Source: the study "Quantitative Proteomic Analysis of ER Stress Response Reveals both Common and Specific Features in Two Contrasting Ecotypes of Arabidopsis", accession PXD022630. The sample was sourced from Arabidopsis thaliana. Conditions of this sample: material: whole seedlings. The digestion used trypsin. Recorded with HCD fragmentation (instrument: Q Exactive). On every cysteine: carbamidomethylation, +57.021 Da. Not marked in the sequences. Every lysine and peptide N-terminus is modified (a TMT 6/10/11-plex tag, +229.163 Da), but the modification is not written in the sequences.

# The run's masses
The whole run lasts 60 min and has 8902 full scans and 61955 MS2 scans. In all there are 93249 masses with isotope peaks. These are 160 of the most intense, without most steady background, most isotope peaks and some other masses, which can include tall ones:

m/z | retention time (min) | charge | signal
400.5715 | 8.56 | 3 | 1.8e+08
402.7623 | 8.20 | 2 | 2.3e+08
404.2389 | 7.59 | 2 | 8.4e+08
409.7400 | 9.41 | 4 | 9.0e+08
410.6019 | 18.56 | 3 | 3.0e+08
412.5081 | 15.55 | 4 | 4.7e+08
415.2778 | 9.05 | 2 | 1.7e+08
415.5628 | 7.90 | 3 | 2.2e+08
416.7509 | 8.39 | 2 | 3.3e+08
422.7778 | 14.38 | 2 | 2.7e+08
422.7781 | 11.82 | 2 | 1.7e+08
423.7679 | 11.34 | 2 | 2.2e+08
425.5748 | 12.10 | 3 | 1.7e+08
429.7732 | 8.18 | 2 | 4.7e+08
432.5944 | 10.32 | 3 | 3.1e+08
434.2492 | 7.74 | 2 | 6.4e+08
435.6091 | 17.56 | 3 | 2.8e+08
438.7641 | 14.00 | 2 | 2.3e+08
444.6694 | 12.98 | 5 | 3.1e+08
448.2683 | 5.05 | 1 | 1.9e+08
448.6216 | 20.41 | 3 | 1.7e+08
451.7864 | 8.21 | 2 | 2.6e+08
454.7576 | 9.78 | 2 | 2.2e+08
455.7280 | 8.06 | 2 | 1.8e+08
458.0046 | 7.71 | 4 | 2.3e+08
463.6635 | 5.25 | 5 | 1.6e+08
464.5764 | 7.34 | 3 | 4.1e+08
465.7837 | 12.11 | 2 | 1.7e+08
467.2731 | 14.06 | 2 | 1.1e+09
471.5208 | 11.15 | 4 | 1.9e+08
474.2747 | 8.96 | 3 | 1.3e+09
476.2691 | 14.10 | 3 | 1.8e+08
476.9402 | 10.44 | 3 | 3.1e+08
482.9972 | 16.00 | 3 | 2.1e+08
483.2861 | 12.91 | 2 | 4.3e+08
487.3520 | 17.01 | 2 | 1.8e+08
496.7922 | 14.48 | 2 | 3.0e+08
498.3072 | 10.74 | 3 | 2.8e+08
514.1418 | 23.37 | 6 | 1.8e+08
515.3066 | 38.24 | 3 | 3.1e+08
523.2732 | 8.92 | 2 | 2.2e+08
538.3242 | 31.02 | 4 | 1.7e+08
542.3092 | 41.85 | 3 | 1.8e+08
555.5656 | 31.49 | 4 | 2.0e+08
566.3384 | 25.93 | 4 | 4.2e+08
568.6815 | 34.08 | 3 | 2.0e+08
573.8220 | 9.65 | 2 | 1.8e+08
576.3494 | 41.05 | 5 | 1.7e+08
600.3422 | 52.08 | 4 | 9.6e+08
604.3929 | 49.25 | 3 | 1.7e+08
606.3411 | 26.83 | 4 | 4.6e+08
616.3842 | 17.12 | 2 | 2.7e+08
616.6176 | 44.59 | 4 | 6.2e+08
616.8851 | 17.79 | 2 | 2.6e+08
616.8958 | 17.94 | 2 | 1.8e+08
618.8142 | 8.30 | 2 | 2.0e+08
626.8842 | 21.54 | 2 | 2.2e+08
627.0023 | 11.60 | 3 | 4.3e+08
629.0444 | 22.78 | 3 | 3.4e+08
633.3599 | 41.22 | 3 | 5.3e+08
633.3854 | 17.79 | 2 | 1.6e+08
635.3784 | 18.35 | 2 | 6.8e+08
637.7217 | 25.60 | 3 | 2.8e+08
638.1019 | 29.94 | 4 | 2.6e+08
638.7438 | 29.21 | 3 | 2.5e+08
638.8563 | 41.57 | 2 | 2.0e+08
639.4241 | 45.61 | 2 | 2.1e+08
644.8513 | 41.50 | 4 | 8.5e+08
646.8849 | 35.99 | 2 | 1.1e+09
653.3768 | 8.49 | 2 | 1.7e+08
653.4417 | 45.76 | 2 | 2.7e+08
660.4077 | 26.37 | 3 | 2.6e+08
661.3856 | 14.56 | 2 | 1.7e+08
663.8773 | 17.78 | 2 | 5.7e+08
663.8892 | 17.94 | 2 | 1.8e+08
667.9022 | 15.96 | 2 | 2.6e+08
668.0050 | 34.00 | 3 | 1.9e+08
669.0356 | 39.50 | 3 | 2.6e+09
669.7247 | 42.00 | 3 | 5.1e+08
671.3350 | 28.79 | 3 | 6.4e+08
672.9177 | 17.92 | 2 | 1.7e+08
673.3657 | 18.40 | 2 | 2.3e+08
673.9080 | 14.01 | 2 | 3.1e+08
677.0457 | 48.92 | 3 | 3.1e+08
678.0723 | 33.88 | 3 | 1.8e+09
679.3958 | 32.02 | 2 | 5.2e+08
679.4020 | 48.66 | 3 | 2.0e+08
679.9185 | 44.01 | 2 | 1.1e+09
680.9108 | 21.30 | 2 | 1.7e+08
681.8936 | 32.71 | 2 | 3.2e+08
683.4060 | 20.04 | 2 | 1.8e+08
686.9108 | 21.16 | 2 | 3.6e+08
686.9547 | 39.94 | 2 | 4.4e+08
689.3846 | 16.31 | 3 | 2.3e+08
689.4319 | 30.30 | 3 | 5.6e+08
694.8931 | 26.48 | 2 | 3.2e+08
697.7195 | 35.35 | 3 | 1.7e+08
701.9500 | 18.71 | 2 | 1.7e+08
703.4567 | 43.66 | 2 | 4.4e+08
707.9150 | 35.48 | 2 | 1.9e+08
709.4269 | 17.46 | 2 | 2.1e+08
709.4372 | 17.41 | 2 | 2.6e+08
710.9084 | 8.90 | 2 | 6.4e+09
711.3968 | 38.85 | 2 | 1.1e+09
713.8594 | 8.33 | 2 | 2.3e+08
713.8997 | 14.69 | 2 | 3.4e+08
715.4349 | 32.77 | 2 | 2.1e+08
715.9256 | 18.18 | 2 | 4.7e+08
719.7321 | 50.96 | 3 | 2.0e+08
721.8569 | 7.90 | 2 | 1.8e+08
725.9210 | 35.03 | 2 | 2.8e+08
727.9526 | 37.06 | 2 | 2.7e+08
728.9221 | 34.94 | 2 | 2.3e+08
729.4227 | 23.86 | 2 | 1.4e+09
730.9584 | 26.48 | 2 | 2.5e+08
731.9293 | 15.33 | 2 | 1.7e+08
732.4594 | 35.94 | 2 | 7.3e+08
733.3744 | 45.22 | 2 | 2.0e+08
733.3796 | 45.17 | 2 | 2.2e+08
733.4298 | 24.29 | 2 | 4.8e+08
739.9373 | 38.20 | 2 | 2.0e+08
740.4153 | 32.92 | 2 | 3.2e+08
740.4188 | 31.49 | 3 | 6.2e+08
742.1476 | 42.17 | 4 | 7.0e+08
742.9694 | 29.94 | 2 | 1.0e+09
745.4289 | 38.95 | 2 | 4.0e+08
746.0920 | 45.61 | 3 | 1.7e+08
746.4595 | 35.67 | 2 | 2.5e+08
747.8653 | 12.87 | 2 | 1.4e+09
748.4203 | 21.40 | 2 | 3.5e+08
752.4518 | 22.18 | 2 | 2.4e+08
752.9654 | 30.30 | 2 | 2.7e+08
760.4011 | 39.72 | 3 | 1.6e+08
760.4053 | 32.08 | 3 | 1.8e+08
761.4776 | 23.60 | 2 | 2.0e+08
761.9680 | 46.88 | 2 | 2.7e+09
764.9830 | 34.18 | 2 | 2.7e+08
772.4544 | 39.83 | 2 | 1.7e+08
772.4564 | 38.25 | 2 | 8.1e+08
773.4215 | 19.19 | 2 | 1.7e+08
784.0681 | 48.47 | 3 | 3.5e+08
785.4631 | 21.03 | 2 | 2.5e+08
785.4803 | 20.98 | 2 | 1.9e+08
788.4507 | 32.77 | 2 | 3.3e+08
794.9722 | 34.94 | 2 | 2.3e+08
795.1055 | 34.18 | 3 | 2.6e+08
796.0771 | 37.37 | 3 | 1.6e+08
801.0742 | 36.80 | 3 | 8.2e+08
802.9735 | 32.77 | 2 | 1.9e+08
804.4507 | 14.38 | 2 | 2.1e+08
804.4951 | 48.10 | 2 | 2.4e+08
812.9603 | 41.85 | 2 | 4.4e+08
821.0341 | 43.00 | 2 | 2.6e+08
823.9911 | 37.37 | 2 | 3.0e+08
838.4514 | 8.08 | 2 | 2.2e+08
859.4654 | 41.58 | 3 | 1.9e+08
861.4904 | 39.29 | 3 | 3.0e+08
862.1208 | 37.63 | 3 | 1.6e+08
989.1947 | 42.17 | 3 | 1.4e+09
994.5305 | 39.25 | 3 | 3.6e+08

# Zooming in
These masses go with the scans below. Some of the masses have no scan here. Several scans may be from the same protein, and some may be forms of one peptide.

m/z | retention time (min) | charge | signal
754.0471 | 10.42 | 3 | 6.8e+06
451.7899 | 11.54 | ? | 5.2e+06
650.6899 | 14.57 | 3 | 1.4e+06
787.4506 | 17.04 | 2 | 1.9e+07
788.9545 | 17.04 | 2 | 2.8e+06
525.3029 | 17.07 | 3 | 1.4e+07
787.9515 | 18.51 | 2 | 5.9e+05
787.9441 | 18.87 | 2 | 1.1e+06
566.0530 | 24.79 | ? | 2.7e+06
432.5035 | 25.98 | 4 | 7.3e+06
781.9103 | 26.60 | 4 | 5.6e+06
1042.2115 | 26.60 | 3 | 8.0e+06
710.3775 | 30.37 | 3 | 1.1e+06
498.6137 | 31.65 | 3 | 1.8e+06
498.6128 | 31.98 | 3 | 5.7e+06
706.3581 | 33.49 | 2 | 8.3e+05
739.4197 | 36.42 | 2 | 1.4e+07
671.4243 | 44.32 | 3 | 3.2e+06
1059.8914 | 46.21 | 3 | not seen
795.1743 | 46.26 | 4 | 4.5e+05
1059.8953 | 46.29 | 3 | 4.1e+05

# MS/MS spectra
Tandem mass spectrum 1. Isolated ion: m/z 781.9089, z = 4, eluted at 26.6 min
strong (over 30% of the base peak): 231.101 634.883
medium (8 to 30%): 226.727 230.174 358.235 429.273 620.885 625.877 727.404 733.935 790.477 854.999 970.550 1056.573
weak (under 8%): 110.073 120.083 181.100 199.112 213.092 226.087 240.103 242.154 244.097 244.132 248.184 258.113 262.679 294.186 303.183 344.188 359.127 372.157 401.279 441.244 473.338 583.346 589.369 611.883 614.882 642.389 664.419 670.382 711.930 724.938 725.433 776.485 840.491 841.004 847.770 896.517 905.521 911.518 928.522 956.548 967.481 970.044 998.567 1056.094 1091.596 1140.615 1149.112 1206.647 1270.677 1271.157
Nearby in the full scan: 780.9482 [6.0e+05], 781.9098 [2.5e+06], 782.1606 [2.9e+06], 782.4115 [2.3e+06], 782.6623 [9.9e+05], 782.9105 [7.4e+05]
Identified fragments: 181.100 = int PT-H2O; 199.112 = int PT; 213.092 = y2-H2O; 226.087 = int NE-H2O; 230.174 = whole tag; 231.101 = y2; 240.103 = int EQ-H2O; 242.154 = int QI; 244.097 = int NE; 258.113 = int EQ; 344.188 = y3; 358.235 = b1; 359.127 = int DNE; 372.157 = int NEQ; 401.279 = a2; 429.273 = b2; 441.244 = int PTIE; 583.346 = b4; 625.877 = b9-H2O++; 634.883 = b9++; 642.389 = a5; 670.382 = b5; 724.938 = b11-H2O++; 725.433 = b11-NH3++; 727.404 = b6; 733.935 = b11++; 790.477 = b12++; 854.999 = b13++; 896.517 = b14-H2O++; 905.521 = b14++; 970.044 = b15++; 970.550 = b15++ iso1; 998.567 = b16++; 1091.596 = b18++; 1149.112 = b19++
Leading candidate: QAPGSGPSKPTIETEGDADNEQILPD
Confidence: very strong
Protein: T-complex protein 1 subunit gamma (CCT3, Q84WV1)

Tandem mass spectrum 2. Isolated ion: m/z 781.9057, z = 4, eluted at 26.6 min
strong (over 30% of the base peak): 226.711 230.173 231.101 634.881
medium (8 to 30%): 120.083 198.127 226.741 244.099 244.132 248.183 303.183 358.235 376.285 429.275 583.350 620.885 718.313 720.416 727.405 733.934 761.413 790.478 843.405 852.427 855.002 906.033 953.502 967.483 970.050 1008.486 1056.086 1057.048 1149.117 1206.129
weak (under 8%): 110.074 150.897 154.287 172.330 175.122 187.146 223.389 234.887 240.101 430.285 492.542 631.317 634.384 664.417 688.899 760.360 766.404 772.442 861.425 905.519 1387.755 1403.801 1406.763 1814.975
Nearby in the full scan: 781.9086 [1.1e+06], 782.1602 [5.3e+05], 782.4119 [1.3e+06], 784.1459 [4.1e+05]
The same precursor as scan 1 and at about the same time. Recurring here: scan 1's b9++, b11++, b12++, b13++, b14++, b15++, b19++ and y2.
Identified fragments: 230.173 = whole tag; 231.101 = y2; 244.099 = int NE; 358.235 = b1; 429.275 = b2; 430.285 = b2 iso1; 583.350 = b4; 634.881 = b9++; 727.405 = b6; 733.934 = b11++; 790.478 = b12++; 855.002 = b13++; 905.519 = b14++; 906.033 = b14++ iso1; 970.050 = b15++; 1056.086 = b17++; 1149.117 = b19++; 1206.129 = b20++
Leading candidate: QAPGSGPSKPTIETEGDADNEQILPD
Confidence: very strong
Protein: T-complex protein 1 subunit gamma (CCT3, Q84WV1)

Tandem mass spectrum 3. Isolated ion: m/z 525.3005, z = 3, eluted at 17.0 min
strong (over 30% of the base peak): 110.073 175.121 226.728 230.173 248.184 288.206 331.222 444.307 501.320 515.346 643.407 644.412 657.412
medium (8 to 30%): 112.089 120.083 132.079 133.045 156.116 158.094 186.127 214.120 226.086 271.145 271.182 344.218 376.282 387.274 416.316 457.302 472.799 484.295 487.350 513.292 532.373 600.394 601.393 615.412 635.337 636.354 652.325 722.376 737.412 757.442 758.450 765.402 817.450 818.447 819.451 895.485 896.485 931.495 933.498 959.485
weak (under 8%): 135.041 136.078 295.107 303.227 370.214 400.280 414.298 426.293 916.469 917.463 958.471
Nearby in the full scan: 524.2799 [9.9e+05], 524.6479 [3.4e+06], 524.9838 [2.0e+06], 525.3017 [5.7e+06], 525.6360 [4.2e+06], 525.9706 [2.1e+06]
Identified fragments: 112.089 = imm. R-NH3; 133.045 = imm. C(cam); 158.094 = y1-NH3; 175.121 = y1; 186.127 = int VN-CO; 214.120 = int VN; 230.173 = whole tag; 271.145 = int GVN; 271.182 = y2-NH3; 288.206 = y2; 303.227 = a1; 331.222 = b1; 370.214 = int GVNV; 387.274 = y3; 416.316 = a2; 426.293 = b2-H2O; 444.307 = b2; 484.295 = y4-NH3; 487.350 = a3; 501.320 = y4; 515.346 = b3; 600.394 = y5; 615.412 = a4; 643.407 = b4; 657.412 = y6; 757.442 = b5; 817.450 = y7; 931.495 = y8
Leading candidate: TLAQNCGVNVIR
Confidence: very strong
Protein: T-complex protein 1 subunit gamma (CCT3, Q84WV1)

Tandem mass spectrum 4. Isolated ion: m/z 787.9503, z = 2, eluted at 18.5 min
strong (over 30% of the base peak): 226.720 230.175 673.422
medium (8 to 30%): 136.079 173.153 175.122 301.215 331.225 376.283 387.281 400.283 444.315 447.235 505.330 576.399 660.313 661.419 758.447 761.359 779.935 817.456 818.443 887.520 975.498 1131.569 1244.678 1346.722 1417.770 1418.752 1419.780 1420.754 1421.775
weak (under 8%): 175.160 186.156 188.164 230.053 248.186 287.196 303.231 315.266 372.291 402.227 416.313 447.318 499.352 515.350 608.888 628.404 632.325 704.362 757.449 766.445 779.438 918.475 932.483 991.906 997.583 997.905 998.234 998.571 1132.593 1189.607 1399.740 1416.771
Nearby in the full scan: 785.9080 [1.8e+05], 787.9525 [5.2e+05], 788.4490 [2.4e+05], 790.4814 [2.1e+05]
Compared with scan 3, this peptide measures about 1.01 Da heavier. Recurring here: that scan's b1, b2, b3, y1, y3 and y7. Shifted by that mass: scan 3's b5 to 758.447, y8 to 932.483.
Identified fragments: 175.122 = y1; 230.175 = whole tag; 303.231 = a1; 331.225 = b1; 387.281 = y3; 416.313 = a2; 444.315 = b2; 515.350 = b3; 758.447 = b5; 779.438 = prec-NH3++; 779.935 = prec-NH3++ iso1; 817.456 = y7; 918.475 = b6; 932.483 = y8; 975.498 = b7; 1131.569 = y10; 1244.678 = y11
Leading candidate: TLAQN[Deamidated]CGVNVIR
Confidence: strong
Protein: T-complex protein 1 subunit gamma (CCT3, Q84WV1)

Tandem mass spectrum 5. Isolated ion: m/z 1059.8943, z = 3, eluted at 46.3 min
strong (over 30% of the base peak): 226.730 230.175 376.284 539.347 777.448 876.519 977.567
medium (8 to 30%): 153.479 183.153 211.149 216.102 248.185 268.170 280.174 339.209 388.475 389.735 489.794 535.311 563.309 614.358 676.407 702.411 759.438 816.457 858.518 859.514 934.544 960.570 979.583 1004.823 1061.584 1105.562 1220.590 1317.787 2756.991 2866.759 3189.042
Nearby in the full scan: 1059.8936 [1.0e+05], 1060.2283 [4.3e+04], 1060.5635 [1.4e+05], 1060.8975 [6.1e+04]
Identified fragments: 183.153 = int PL-CO; 211.149 = int PL; 216.102 = int SQ; 230.175 = whole tag; 268.170 = int PLG; 339.209 = int PLGA; 376.284 = y1; 535.311 = a3; 539.347 = y2; 563.309 = b3; 676.407 = b4; 702.411 = y3; 759.438 = b5-H2O; 777.448 = b5; 816.457 = y4; 858.518 = b6-H2O; 876.519 = b6; 977.567 = b7
Leading candidate: EGFITVTPLGALSQTDVDCQNYYK
Confidence: strong
Protein: At4g14930 (DL3505W, Q8LAM2)

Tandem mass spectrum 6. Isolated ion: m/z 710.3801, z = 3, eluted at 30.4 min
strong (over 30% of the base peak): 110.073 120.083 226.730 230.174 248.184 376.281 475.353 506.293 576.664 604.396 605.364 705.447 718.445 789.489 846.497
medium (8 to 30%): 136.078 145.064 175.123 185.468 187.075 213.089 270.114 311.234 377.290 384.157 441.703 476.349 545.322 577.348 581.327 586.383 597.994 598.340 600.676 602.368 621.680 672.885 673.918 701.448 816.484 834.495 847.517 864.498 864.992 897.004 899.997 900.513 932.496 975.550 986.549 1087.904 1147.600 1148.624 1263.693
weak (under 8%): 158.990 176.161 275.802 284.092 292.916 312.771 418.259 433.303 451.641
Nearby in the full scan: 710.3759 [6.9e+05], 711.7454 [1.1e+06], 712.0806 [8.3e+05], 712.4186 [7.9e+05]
Identified fragments: 120.083 = imm. F; 187.075 = int GE; 230.174 = whole tag; 376.281 = y1; 377.290 = y1 iso1; 475.353 = y2; 476.349 = y2 iso1; 506.293 = b2; 586.383 = y3-H2O; 604.396 = y3; 605.364 = b3; 705.447 = y4; 718.445 = b4; 789.489 = b5; 816.484 = y5-H2O; 834.495 = y5; 846.497 = b6; 975.550 = b7; 1147.600 = b9
Leading candidate: FEVLAGEN[Deamidated]GM[Oxidation]ETEVK picked at isotope +1
Confidence: strong
Protein: tRNA (guanine(37)-N1)-methyltransferase (AT9943_LOCUS13765, A0A7G2ERT9)

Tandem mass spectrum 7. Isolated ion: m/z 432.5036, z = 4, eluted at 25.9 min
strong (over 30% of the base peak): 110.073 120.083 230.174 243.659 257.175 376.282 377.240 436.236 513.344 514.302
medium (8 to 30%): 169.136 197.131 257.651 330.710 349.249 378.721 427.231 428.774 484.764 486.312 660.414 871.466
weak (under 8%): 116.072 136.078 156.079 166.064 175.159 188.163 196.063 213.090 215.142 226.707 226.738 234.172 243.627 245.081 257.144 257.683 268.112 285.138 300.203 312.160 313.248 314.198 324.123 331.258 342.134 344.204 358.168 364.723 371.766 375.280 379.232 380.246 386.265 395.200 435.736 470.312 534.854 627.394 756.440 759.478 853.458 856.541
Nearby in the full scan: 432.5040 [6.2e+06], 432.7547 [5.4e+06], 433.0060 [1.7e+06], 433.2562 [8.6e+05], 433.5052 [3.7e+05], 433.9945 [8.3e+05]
Identified fragments: 110.073 = imm. H; 120.083 = imm. F; 169.136 = int PV-CO; 197.131 = int PV; 213.090 = int DP; 230.174 = whole tag; 245.081 = int ED; 257.144 = int FH-CO; 257.175 = y2++; 285.138 = int FH; 312.160 = int DPV; 314.198 = b3++; 324.123 = int EDP-H2O; 330.710 = y3++; 342.134 = int EDP; 344.204 = int PVF; 349.249 = a1; 358.168 = int IED; 376.282 = y1; 377.240 = b1; 378.721 = b4++; 380.246 = y4++; 427.231 = b5-H2O++; 428.774 = y5++; 436.236 = b5++; 484.764 = b6++; 486.312 = a2; 513.344 = y2; 514.302 = b2; 627.394 = b3; 660.414 = y3; 756.440 = b4; 759.478 = y4; 853.458 = b5-H2O; 856.541 = y5; 871.466 = b5
Leading candidate: FHIEDPVFHK
Confidence: very strong
Protein: tRNA (guanine(37)-N1)-methyltransferase (AT9943_LOCUS13765, A0A7G2ERT9)

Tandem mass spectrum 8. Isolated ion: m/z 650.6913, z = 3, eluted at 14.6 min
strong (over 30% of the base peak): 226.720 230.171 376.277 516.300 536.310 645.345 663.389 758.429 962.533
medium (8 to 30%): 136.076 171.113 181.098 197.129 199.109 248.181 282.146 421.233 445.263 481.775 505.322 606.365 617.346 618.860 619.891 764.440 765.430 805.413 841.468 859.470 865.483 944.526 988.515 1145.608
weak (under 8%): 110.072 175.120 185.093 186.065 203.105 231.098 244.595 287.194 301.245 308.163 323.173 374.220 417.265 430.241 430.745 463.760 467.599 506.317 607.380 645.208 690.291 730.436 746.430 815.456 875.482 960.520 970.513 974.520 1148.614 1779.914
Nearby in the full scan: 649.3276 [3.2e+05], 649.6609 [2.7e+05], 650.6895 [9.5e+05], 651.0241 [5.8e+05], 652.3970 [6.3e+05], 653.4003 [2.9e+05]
Identified fragments: 171.113 = int PT-CO; 181.098 = int PT-H2O; 185.093 = int TT-H2O; 199.109 = int PT; 203.105 = int TT; 230.171 = whole tag; 231.098 = int TE; 287.194 = b1; 374.220 = b2; 376.277 = y1; 417.265 = a3; 445.263 = b3; 481.775 = y7++; 505.322 = y2; 506.317 = y2 iso1; 516.300 = b4; 606.365 = y3; 617.346 = a5; 645.345 = b5; 663.389 = y4; 730.436 = a6; 746.430 = y5-H2O; 758.429 = b6; 764.440 = y5; 841.468 = b7-H2O; 859.470 = b7; 865.483 = y6; 944.526 = y7-H2O; 960.520 = a8; 962.533 = y7; 970.513 = b8-H2O; 988.515 = b8
Leading candidate: GSAAELTEPTTGTEK
Confidence: very strong
Protein: Membrane protein of ER body-like protein (AN1_LOCUS19563, A0A654FTG9)

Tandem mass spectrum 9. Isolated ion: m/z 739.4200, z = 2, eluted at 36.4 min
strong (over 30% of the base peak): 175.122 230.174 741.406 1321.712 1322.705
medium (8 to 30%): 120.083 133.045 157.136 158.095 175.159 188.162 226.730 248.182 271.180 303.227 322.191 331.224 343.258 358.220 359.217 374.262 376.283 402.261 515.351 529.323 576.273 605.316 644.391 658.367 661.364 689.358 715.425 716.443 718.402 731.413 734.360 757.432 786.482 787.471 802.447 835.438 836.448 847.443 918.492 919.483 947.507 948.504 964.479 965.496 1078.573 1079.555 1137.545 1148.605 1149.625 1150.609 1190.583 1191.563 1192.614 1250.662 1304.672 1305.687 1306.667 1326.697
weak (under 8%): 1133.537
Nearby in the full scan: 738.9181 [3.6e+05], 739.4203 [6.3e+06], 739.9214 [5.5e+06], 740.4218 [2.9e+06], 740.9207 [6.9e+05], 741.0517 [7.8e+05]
Identified fragments: 133.045 = imm. C(cam); 158.095 = y1-NH3; 175.122 = y1; 230.174 = whole tag; 271.180 = y2-NH3; 303.227 = a1; 331.224 = b1; 358.220 = int MLL; 374.262 = a2; 402.261 = b2; 515.351 = b3; 644.391 = b4; 715.425 = b5; 786.482 = b6
Leading candidate: TAIEAACMLLR
Confidence: very strong
Protein: T-complex protein 1 subunit gamma (CCT3, Q84WV1)

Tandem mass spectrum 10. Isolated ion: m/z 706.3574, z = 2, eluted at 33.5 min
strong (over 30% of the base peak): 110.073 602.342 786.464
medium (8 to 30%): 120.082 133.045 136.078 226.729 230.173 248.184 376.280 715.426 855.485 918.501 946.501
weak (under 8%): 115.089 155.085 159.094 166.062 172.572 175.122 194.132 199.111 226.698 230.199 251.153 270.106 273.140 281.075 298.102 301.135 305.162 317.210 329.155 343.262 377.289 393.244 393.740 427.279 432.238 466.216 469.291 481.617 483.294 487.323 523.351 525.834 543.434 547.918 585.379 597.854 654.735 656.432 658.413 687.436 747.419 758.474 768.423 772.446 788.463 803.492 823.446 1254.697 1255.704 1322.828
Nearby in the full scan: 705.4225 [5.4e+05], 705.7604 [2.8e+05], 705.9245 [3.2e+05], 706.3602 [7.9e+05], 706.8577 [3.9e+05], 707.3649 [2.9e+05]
Identified fragments: 110.073 = imm. H; 120.082 = imm. F; 133.045 = imm. C(cam); 136.078 = imm. Y; 230.173 = whole tag; 270.106 = int CH-CO; 273.140 = int HY-CO; 298.102 = int CH; 301.135 = int HY; 329.155 = y2; 466.216 = y3; 487.323 = b3; 602.342 = b4; 687.436 = a5; 715.426 = b5; 758.474 = a6; 786.464 = b6; 918.501 = a7; 946.501 = b7
Leading candidate: GLSDLACHYF
Confidence: very strong
Protein: T-complex protein 1 subunit gamma (CCT3, Q84WV1)

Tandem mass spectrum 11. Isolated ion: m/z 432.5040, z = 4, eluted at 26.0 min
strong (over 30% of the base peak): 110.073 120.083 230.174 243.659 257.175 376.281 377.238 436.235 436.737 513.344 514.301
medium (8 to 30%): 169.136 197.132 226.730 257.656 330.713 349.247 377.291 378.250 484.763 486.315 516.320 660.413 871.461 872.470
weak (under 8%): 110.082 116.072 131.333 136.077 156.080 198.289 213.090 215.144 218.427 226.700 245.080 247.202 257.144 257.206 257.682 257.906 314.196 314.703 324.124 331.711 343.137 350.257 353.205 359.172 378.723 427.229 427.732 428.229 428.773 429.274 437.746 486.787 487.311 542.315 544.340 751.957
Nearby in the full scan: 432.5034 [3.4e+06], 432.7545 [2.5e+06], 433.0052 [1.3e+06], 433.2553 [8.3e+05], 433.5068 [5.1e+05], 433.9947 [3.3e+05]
The same precursor as scan 7 and at about the same time. Shared peaks include that scan's b5++, b6++, y1, y2, y2++, y3, y3++ and y5++.
Identified fragments: 110.073 = imm. H; 120.083 = imm. F; 169.136 = int PV-CO; 197.132 = int PV; 213.090 = int DP; 230.174 = whole tag; 245.080 = int ED; 257.175 = y2++; 257.656 = b2++; 314.196 = b3++; 330.713 = y3++; 349.247 = a1; 350.257 = a1 iso1; 376.281 = y1; 377.238 = b1; 377.291 = y1 iso1; 378.723 = b4++; 427.229 = b5-H2O++; 428.773 = y5++; 436.235 = b5++; 484.763 = b6++; 486.315 = a2; 487.311 = a2 iso1; 513.344 = y2; 514.301 = b2; 660.413 = y3; 871.461 = b5
Leading candidate: FHIEDPVFHK
Confidence: very strong
Protein: tRNA (guanine(37)-N1)-methyltransferase (AT9943_LOCUS13765, A0A7G2ERT9)

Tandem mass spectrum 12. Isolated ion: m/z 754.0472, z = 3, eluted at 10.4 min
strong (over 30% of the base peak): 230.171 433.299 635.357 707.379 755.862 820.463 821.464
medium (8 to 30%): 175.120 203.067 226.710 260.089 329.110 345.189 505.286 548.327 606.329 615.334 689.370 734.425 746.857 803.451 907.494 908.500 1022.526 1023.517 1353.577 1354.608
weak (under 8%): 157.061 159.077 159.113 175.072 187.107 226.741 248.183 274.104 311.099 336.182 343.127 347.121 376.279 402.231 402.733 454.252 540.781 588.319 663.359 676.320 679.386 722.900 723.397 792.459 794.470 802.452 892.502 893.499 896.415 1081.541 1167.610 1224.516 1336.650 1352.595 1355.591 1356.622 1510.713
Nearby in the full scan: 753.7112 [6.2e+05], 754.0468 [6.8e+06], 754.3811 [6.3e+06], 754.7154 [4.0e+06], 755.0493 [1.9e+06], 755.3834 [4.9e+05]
Identified fragments: 157.061 = int SS-H2O; 159.077 = int AS; 159.113 = int SV-CO; 175.072 = int SS; 187.107 = int SV; 203.067 = int SD; 230.171 = whole tag; 260.089 = int SDG; 274.104 = int SDA; 347.121 = int SDGS; 376.279 = y1; 402.231 = y6-H2O++; 402.733 = y6-H2O++ iso1; 433.299 = y2; 505.286 = b3; 548.327 = y3; 588.319 = b4-H2O; 606.329 = b4; 635.357 = y4; 679.386 = a5; 689.370 = b5-H2O; 707.379 = b5; 734.425 = y5; 792.459 = a6; 802.452 = b6-H2O; 803.451 = y6-H2O; 820.463 = b6; 821.464 = y6; 892.502 = y7; 907.494 = b7; 1022.526 = b8; 1023.517 = b8 iso1
Leading candidate: SSTTTISDGSSDASVSDGK
Confidence: strong
Protein: tRNA (guanine(37)-N1)-methyltransferase (AT9943_LOCUS13765, A0A7G2ERT9)

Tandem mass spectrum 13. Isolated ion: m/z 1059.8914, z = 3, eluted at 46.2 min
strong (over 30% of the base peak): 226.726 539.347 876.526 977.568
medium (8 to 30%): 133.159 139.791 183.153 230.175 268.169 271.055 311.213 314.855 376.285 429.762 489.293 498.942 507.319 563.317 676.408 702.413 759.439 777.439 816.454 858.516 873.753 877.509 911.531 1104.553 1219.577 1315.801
Same precursor as scan 5 and at about the same time. Recurring here: scan 5's b4, b5, b6, b7, y1, y2, y3 and y4.
Identified fragments: 230.175 = whole tag; 268.169 = int PLG; 376.285 = y1; 539.347 = y2; 563.317 = b3; 676.408 = b4; 702.413 = y3; 759.439 = b5-H2O; 777.439 = b5; 816.454 = y4; 858.516 = b6-H2O; 876.526 = b6; 977.568 = b7; 1104.553 = y6; 1219.577 = y7; 1315.801 = b11
Leading candidate: EGFITVTPLGALSQTDVDCQNYYK
Confidence: strong
Protein: At4g14930 (DL3505W, Q8LAM2)

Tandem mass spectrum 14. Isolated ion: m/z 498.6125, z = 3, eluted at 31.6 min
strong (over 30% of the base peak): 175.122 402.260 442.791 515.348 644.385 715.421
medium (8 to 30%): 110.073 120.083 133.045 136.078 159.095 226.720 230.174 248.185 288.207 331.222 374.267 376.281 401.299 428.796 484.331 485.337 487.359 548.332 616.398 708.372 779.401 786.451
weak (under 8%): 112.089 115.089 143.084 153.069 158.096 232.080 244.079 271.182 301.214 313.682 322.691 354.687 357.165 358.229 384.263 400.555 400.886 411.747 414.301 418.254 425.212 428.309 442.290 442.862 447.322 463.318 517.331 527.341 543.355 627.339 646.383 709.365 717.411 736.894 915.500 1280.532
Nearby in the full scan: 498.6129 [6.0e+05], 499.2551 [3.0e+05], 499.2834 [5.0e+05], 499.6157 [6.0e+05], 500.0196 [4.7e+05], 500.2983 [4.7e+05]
Compared with scan 9, this peptide measures about 15.99 Da heavier. The peaks in common include scan 9's b1, b2, b3, b4, b5 and y1.
Identified fragments: 112.089 = imm. R-NH3; 115.089 = int AA-CO; 133.045 = imm. C(cam); 143.084 = int AA; 158.096 = y1-NH3; 175.122 = y1; 230.174 = whole tag; 232.080 = int AC; 271.182 = y2-NH3; 288.207 = y2; 322.691 = y5-CH4SO++; 331.222 = b1; 354.687 = y5++; 374.267 = a2; 384.263 = y3-NH3; 401.299 = y3; 402.260 = b2; 484.331 = y4-CH4SO; 487.359 = a3; 515.348 = b3; 548.332 = y4; 616.398 = a4; 644.385 = b4; 708.372 = y5; 709.365 = y5 iso1; 715.421 = b5; 779.401 = y6; 786.451 = b6
Leading candidate: TAIEAACM[Oxidation]LLR
Confidence: very strong
Protein: T-complex protein 1 subunit gamma (CCT3, Q84WV1)

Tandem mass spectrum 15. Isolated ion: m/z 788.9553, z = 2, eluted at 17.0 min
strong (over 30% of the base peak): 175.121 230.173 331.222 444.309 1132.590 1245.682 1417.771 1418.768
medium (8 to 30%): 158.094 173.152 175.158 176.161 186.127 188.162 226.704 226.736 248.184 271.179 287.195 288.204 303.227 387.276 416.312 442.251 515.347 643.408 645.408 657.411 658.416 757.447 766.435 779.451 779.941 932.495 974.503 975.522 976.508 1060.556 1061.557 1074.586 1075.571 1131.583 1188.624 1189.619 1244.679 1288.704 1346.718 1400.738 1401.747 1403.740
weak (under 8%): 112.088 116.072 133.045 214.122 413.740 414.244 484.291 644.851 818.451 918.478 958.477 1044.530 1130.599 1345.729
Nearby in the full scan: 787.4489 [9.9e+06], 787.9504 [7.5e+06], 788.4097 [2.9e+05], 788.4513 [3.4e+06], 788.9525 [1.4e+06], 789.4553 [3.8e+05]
Identified fragments: 112.088 = imm. R-NH3; 133.045 = imm. C(cam); 158.094 = y1-NH3; 175.121 = y1; 230.173 = whole tag; 271.179 = y2-NH3; 288.204 = y2; 303.227 = a1; 331.222 = b1; 387.276 = y3; 416.312 = a2; 444.309 = b2; 484.291 = y4-H2O; 515.347 = b3; 643.408 = b4; 658.416 = y6; 757.447 = b5; 779.451 = prec-NH3++; 779.941 = prec-NH3++ iso1; 818.451 = y7; 932.495 = y8; 974.503 = b7; 975.522 = b7 iso1; 1060.556 = y9; 1061.557 = y9 iso1; 1131.583 = y10; 1132.590 = y10 iso1; 1188.624 = b9; 1189.619 = b9 iso1; 1244.679 = y11; 1245.682 = y11 iso1; 1400.738 = b11; 1401.747 = b11 iso1
Leading candidate: TLAQNCGVN[Deamidated]VIR picked at isotope +2
Confidence: weak
Runners-up: TLAQNCGVNVIR picked at isotope +3 (very weak); TLAQN[Deamidated]CGVNVIR picked at isotope +2 (very weak)
Protein: T-complex protein 1 subunit gamma (CCT3, Q84WV1)

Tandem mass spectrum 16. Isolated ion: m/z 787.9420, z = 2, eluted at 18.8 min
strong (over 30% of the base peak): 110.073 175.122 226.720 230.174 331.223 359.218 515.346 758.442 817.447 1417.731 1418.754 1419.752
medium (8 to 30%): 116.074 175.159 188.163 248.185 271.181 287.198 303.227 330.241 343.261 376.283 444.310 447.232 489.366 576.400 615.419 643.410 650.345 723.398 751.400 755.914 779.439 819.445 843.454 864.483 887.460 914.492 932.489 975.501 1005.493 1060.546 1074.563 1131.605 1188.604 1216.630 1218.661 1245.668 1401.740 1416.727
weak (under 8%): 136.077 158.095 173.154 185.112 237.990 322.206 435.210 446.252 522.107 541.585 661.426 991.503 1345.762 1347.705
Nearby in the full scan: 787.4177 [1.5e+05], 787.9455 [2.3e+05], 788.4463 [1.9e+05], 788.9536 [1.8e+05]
Same precursor as scan 4 and at about the same time. Shared peaks include that scan's b1, b2, b3, b5, b7, y1, y7 and y8.
Identified fragments: 158.095 = y1-NH3; 175.122 = y1; 230.174 = whole tag; 271.181 = y2-NH3; 303.227 = a1; 331.223 = b1; 444.310 = b2; 515.346 = b3; 615.419 = a4; 643.410 = b4; 758.442 = b5; 779.439 = prec-NH3++; 817.447 = y7; 932.489 = y8; 975.501 = b7; 1060.546 = y9; 1074.563 = b8; 1131.605 = y10; 1188.604 = b9
Leading candidate: TLAQN[Deamidated]CGVNVIR
Confidence: very strong
Protein: T-complex protein 1 subunit gamma (CCT3, Q84WV1)

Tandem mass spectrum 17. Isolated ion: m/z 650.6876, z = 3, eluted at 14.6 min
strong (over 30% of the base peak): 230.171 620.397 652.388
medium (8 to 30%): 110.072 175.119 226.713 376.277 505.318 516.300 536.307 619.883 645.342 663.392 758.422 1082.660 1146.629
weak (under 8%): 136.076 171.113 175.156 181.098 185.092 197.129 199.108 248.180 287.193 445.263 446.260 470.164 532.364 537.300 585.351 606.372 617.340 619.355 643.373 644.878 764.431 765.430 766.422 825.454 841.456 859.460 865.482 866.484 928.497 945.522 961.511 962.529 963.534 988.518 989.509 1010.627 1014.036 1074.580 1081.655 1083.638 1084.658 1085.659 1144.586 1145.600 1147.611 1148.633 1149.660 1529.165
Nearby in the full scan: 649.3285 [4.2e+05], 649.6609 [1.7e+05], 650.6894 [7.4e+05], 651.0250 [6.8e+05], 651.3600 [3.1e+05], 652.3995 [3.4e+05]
Same precursor as scan 8 and at about the same time. Recurring here: that scan's b8, y1, y2, y3, y4, y5, y6 and y7.
Identified fragments: 230.171 = whole tag; 287.193 = b1; 376.277 = y1; 445.263 = b3; 505.318 = y2; 516.300 = b4; 537.300 = y8-H2O++; 606.372 = y3; 617.340 = a5; 645.342 = b5; 663.392 = y4; 758.422 = b6; 764.431 = y5; 841.456 = b7-H2O; 859.460 = b7; 865.482 = y6; 866.484 = y6 iso1; 945.522 = y7-NH3; 962.529 = y7; 963.534 = y7 iso1; 988.518 = b8; 989.509 = b8 iso1
Leading candidate: GSAAELTEPTTGTEK
Confidence: strong
Protein: Membrane protein of ER body-like protein (AN1_LOCUS19563, A0A654FTG9)

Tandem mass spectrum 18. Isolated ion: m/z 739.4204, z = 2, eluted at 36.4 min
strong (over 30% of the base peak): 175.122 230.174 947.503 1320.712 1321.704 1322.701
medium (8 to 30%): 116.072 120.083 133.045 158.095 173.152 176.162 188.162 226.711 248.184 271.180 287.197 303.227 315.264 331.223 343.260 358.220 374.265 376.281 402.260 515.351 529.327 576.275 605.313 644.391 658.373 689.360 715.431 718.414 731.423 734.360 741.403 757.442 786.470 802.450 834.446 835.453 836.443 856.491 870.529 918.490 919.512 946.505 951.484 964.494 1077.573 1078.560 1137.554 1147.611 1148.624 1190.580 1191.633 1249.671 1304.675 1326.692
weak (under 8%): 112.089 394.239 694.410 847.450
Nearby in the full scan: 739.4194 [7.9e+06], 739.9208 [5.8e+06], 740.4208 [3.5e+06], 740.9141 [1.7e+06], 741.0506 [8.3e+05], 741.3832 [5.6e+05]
The same precursor as scan 9 and at about the same time. The peaks in common include that scan's b1, b2, b3, b4, b5, b6 and y1.
Identified fragments: 112.089 = imm. R-NH3; 133.045 = imm. C(cam); 158.095 = y1-NH3; 175.122 = y1; 230.174 = whole tag; 271.180 = y2-NH3; 303.227 = a1; 331.223 = b1; 358.220 = int MLL; 374.265 = a2; 402.260 = b2; 515.351 = b3; 644.391 = b4; 715.431 = b5; 786.470 = b6; 834.446 = y7; 946.505 = b7; 1147.611 = y10
Leading candidate: TAIEAACMLLR
Confidence: very strong
Protein: T-complex protein 1 subunit gamma (CCT3, Q84WV1)

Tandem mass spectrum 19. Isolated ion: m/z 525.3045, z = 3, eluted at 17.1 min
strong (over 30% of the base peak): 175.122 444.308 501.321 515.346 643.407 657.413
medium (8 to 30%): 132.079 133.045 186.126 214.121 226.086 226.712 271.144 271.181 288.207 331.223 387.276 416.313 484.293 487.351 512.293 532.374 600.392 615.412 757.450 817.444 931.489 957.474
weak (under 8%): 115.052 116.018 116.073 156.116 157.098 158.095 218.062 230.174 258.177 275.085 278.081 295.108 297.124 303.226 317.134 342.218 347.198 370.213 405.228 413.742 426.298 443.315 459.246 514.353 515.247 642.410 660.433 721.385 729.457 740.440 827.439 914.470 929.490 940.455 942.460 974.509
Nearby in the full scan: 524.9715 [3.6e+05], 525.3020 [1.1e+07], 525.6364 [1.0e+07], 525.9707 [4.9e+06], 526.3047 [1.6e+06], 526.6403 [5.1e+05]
The same precursor as scan 3 and at about the same time. Shared peaks include that scan's y1, y2, y3, y4, y5, y6, y7 and y8.
Identified fragments: 133.045 = imm. C(cam); 157.098 = int GV; 158.095 = y1-NH3; 175.122 = y1; 186.126 = int VN-CO; 214.121 = int VN; 218.062 = int CG; 230.174 = whole tag; 271.144 = int GVN; 271.181 = y2-NH3; 275.085 = int NC; 288.207 = y2; 303.226 = a1; 317.134 = int CGV; 331.223 = b1; 370.213 = int GVNV; 387.276 = y3; 416.313 = a2; 426.298 = b2-H2O; 444.308 = b2; 484.293 = y4-NH3; 487.351 = a3; 501.321 = y4; 515.346 = b3; 600.392 = y5; 615.412 = a4; 643.407 = b4; 657.413 = y6; 729.457 = a5; 757.450 = b5; 817.444 = y7; 914.470 = y8-NH3; 931.489 = y8; 957.474 = b7-NH3; 974.509 = b7
Leading candidate: TLAQNCGVNVIR
Confidence: very strong
Protein: T-complex protein 1 subunit gamma (CCT3, Q84WV1)

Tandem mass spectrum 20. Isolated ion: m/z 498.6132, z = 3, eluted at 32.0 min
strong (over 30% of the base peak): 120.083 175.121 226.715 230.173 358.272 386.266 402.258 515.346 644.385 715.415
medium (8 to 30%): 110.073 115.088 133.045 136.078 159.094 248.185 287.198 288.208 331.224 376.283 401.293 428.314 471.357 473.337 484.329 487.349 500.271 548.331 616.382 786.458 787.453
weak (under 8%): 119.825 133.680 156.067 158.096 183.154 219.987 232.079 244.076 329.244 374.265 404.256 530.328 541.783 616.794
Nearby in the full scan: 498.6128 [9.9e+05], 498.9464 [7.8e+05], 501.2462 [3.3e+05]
Same precursor as scan 14 and at about the same time. Recurring here: that scan's b2, b3, b4, b6, y1, y2, y3 and y4.
Identified fragments: 133.045 = imm. C(cam); 158.096 = y1-NH3; 175.121 = y1; 230.173 = whole tag; 288.208 = y2; 331.224 = b1; 374.265 = a2; 401.293 = y3; 402.258 = b2; 484.329 = y4-CH4SO; 487.349 = a3; 515.346 = b3; 530.328 = y4-H2O; 548.331 = y4; 644.385 = b4; 786.458 = b6
Leading candidate: TAIEAACM[Oxidation]LLR
Confidence: very strong
Protein: T-complex protein 1 subunit gamma (CCT3, Q84WV1)

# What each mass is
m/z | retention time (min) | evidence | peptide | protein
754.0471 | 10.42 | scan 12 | SSTTTISDGSSDASVSDGK | tRNA (guanine(37)-N1)-methyltransferase (A0A7G2ERT9)
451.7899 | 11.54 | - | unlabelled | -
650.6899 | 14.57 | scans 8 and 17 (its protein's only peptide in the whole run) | GSAAELTEPTTGTEK | Membrane protein of ER body-like protein (A0A654FTG9) (rests on one peptide)
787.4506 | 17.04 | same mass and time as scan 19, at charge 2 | TLAQNCGVNVIR | CCT3
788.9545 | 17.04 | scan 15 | TLAQNCGVN[Deamidated]VIR picked at isotope +2 (uncertain) | CCT3
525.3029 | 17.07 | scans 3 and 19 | TLAQNCGVNVIR | CCT3
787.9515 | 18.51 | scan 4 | TLAQN[Deamidated]CGVNVIR | CCT3
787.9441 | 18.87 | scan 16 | TLAQN[Deamidated]CGVNVIR | CCT3
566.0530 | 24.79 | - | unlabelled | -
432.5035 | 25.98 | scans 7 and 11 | FHIEDPVFHK | tRNA (guanine(37)-N1)-methyltransferase (A0A7G2ERT9)
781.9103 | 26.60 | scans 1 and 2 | QAPGSGPSKPTIETEGDADNEQILPD | CCT3
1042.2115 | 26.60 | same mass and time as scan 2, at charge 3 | QAPGSGPSKPTIETEGDADNEQILPD | CCT3
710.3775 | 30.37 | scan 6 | FEVLAGEN[Deamidated]GM[Oxidation]ETEVK picked at isotope +1 | tRNA (guanine(37)-N1)-methyltransferase (A0A7G2ERT9)
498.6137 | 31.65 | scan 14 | TAIEAACM[Oxidation]LLR | CCT3
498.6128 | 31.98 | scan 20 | TAIEAACM[Oxidation]LLR | CCT3
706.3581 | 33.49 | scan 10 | GLSDLACHYF | CCT3
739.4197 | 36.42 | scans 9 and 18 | TAIEAACMLLR | CCT3
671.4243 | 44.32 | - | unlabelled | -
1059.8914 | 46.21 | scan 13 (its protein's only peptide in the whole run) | EGFITVTPLGALSQTDVDCQNYYK | At4g14930 (Q8LAM2) (rests on one peptide)
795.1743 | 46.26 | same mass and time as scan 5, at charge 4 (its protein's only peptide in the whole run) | EGFITVTPLGALSQTDVDCQNYYK | At4g14930 (Q8LAM2) (rests on one peptide)
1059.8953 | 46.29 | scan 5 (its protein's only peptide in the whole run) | EGFITVTPLGALSQTDVDCQNYYK | At4g14930 (Q8LAM2) (rests on one peptide)

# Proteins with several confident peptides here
- Scans 1, 2, 3, 4, 9, 10, 14, 15, 16, 18, 19 and 20: 4 peptides of T-complex protein 1 subunit gamma (CCT3, Q84WV1). These scans cover residues 295-304, 450-461, 508-518 and 530-555 of its 555 residues.
- Scans 6, 7, 11 and 12: 3 peptides of tRNA (guanine(37)-N1)-methyltransferase (AT9943_LOCUS13765, A0A7G2ERT9). These scans cover residues 184-198, 447-456 and 551-569 of its 770 residues.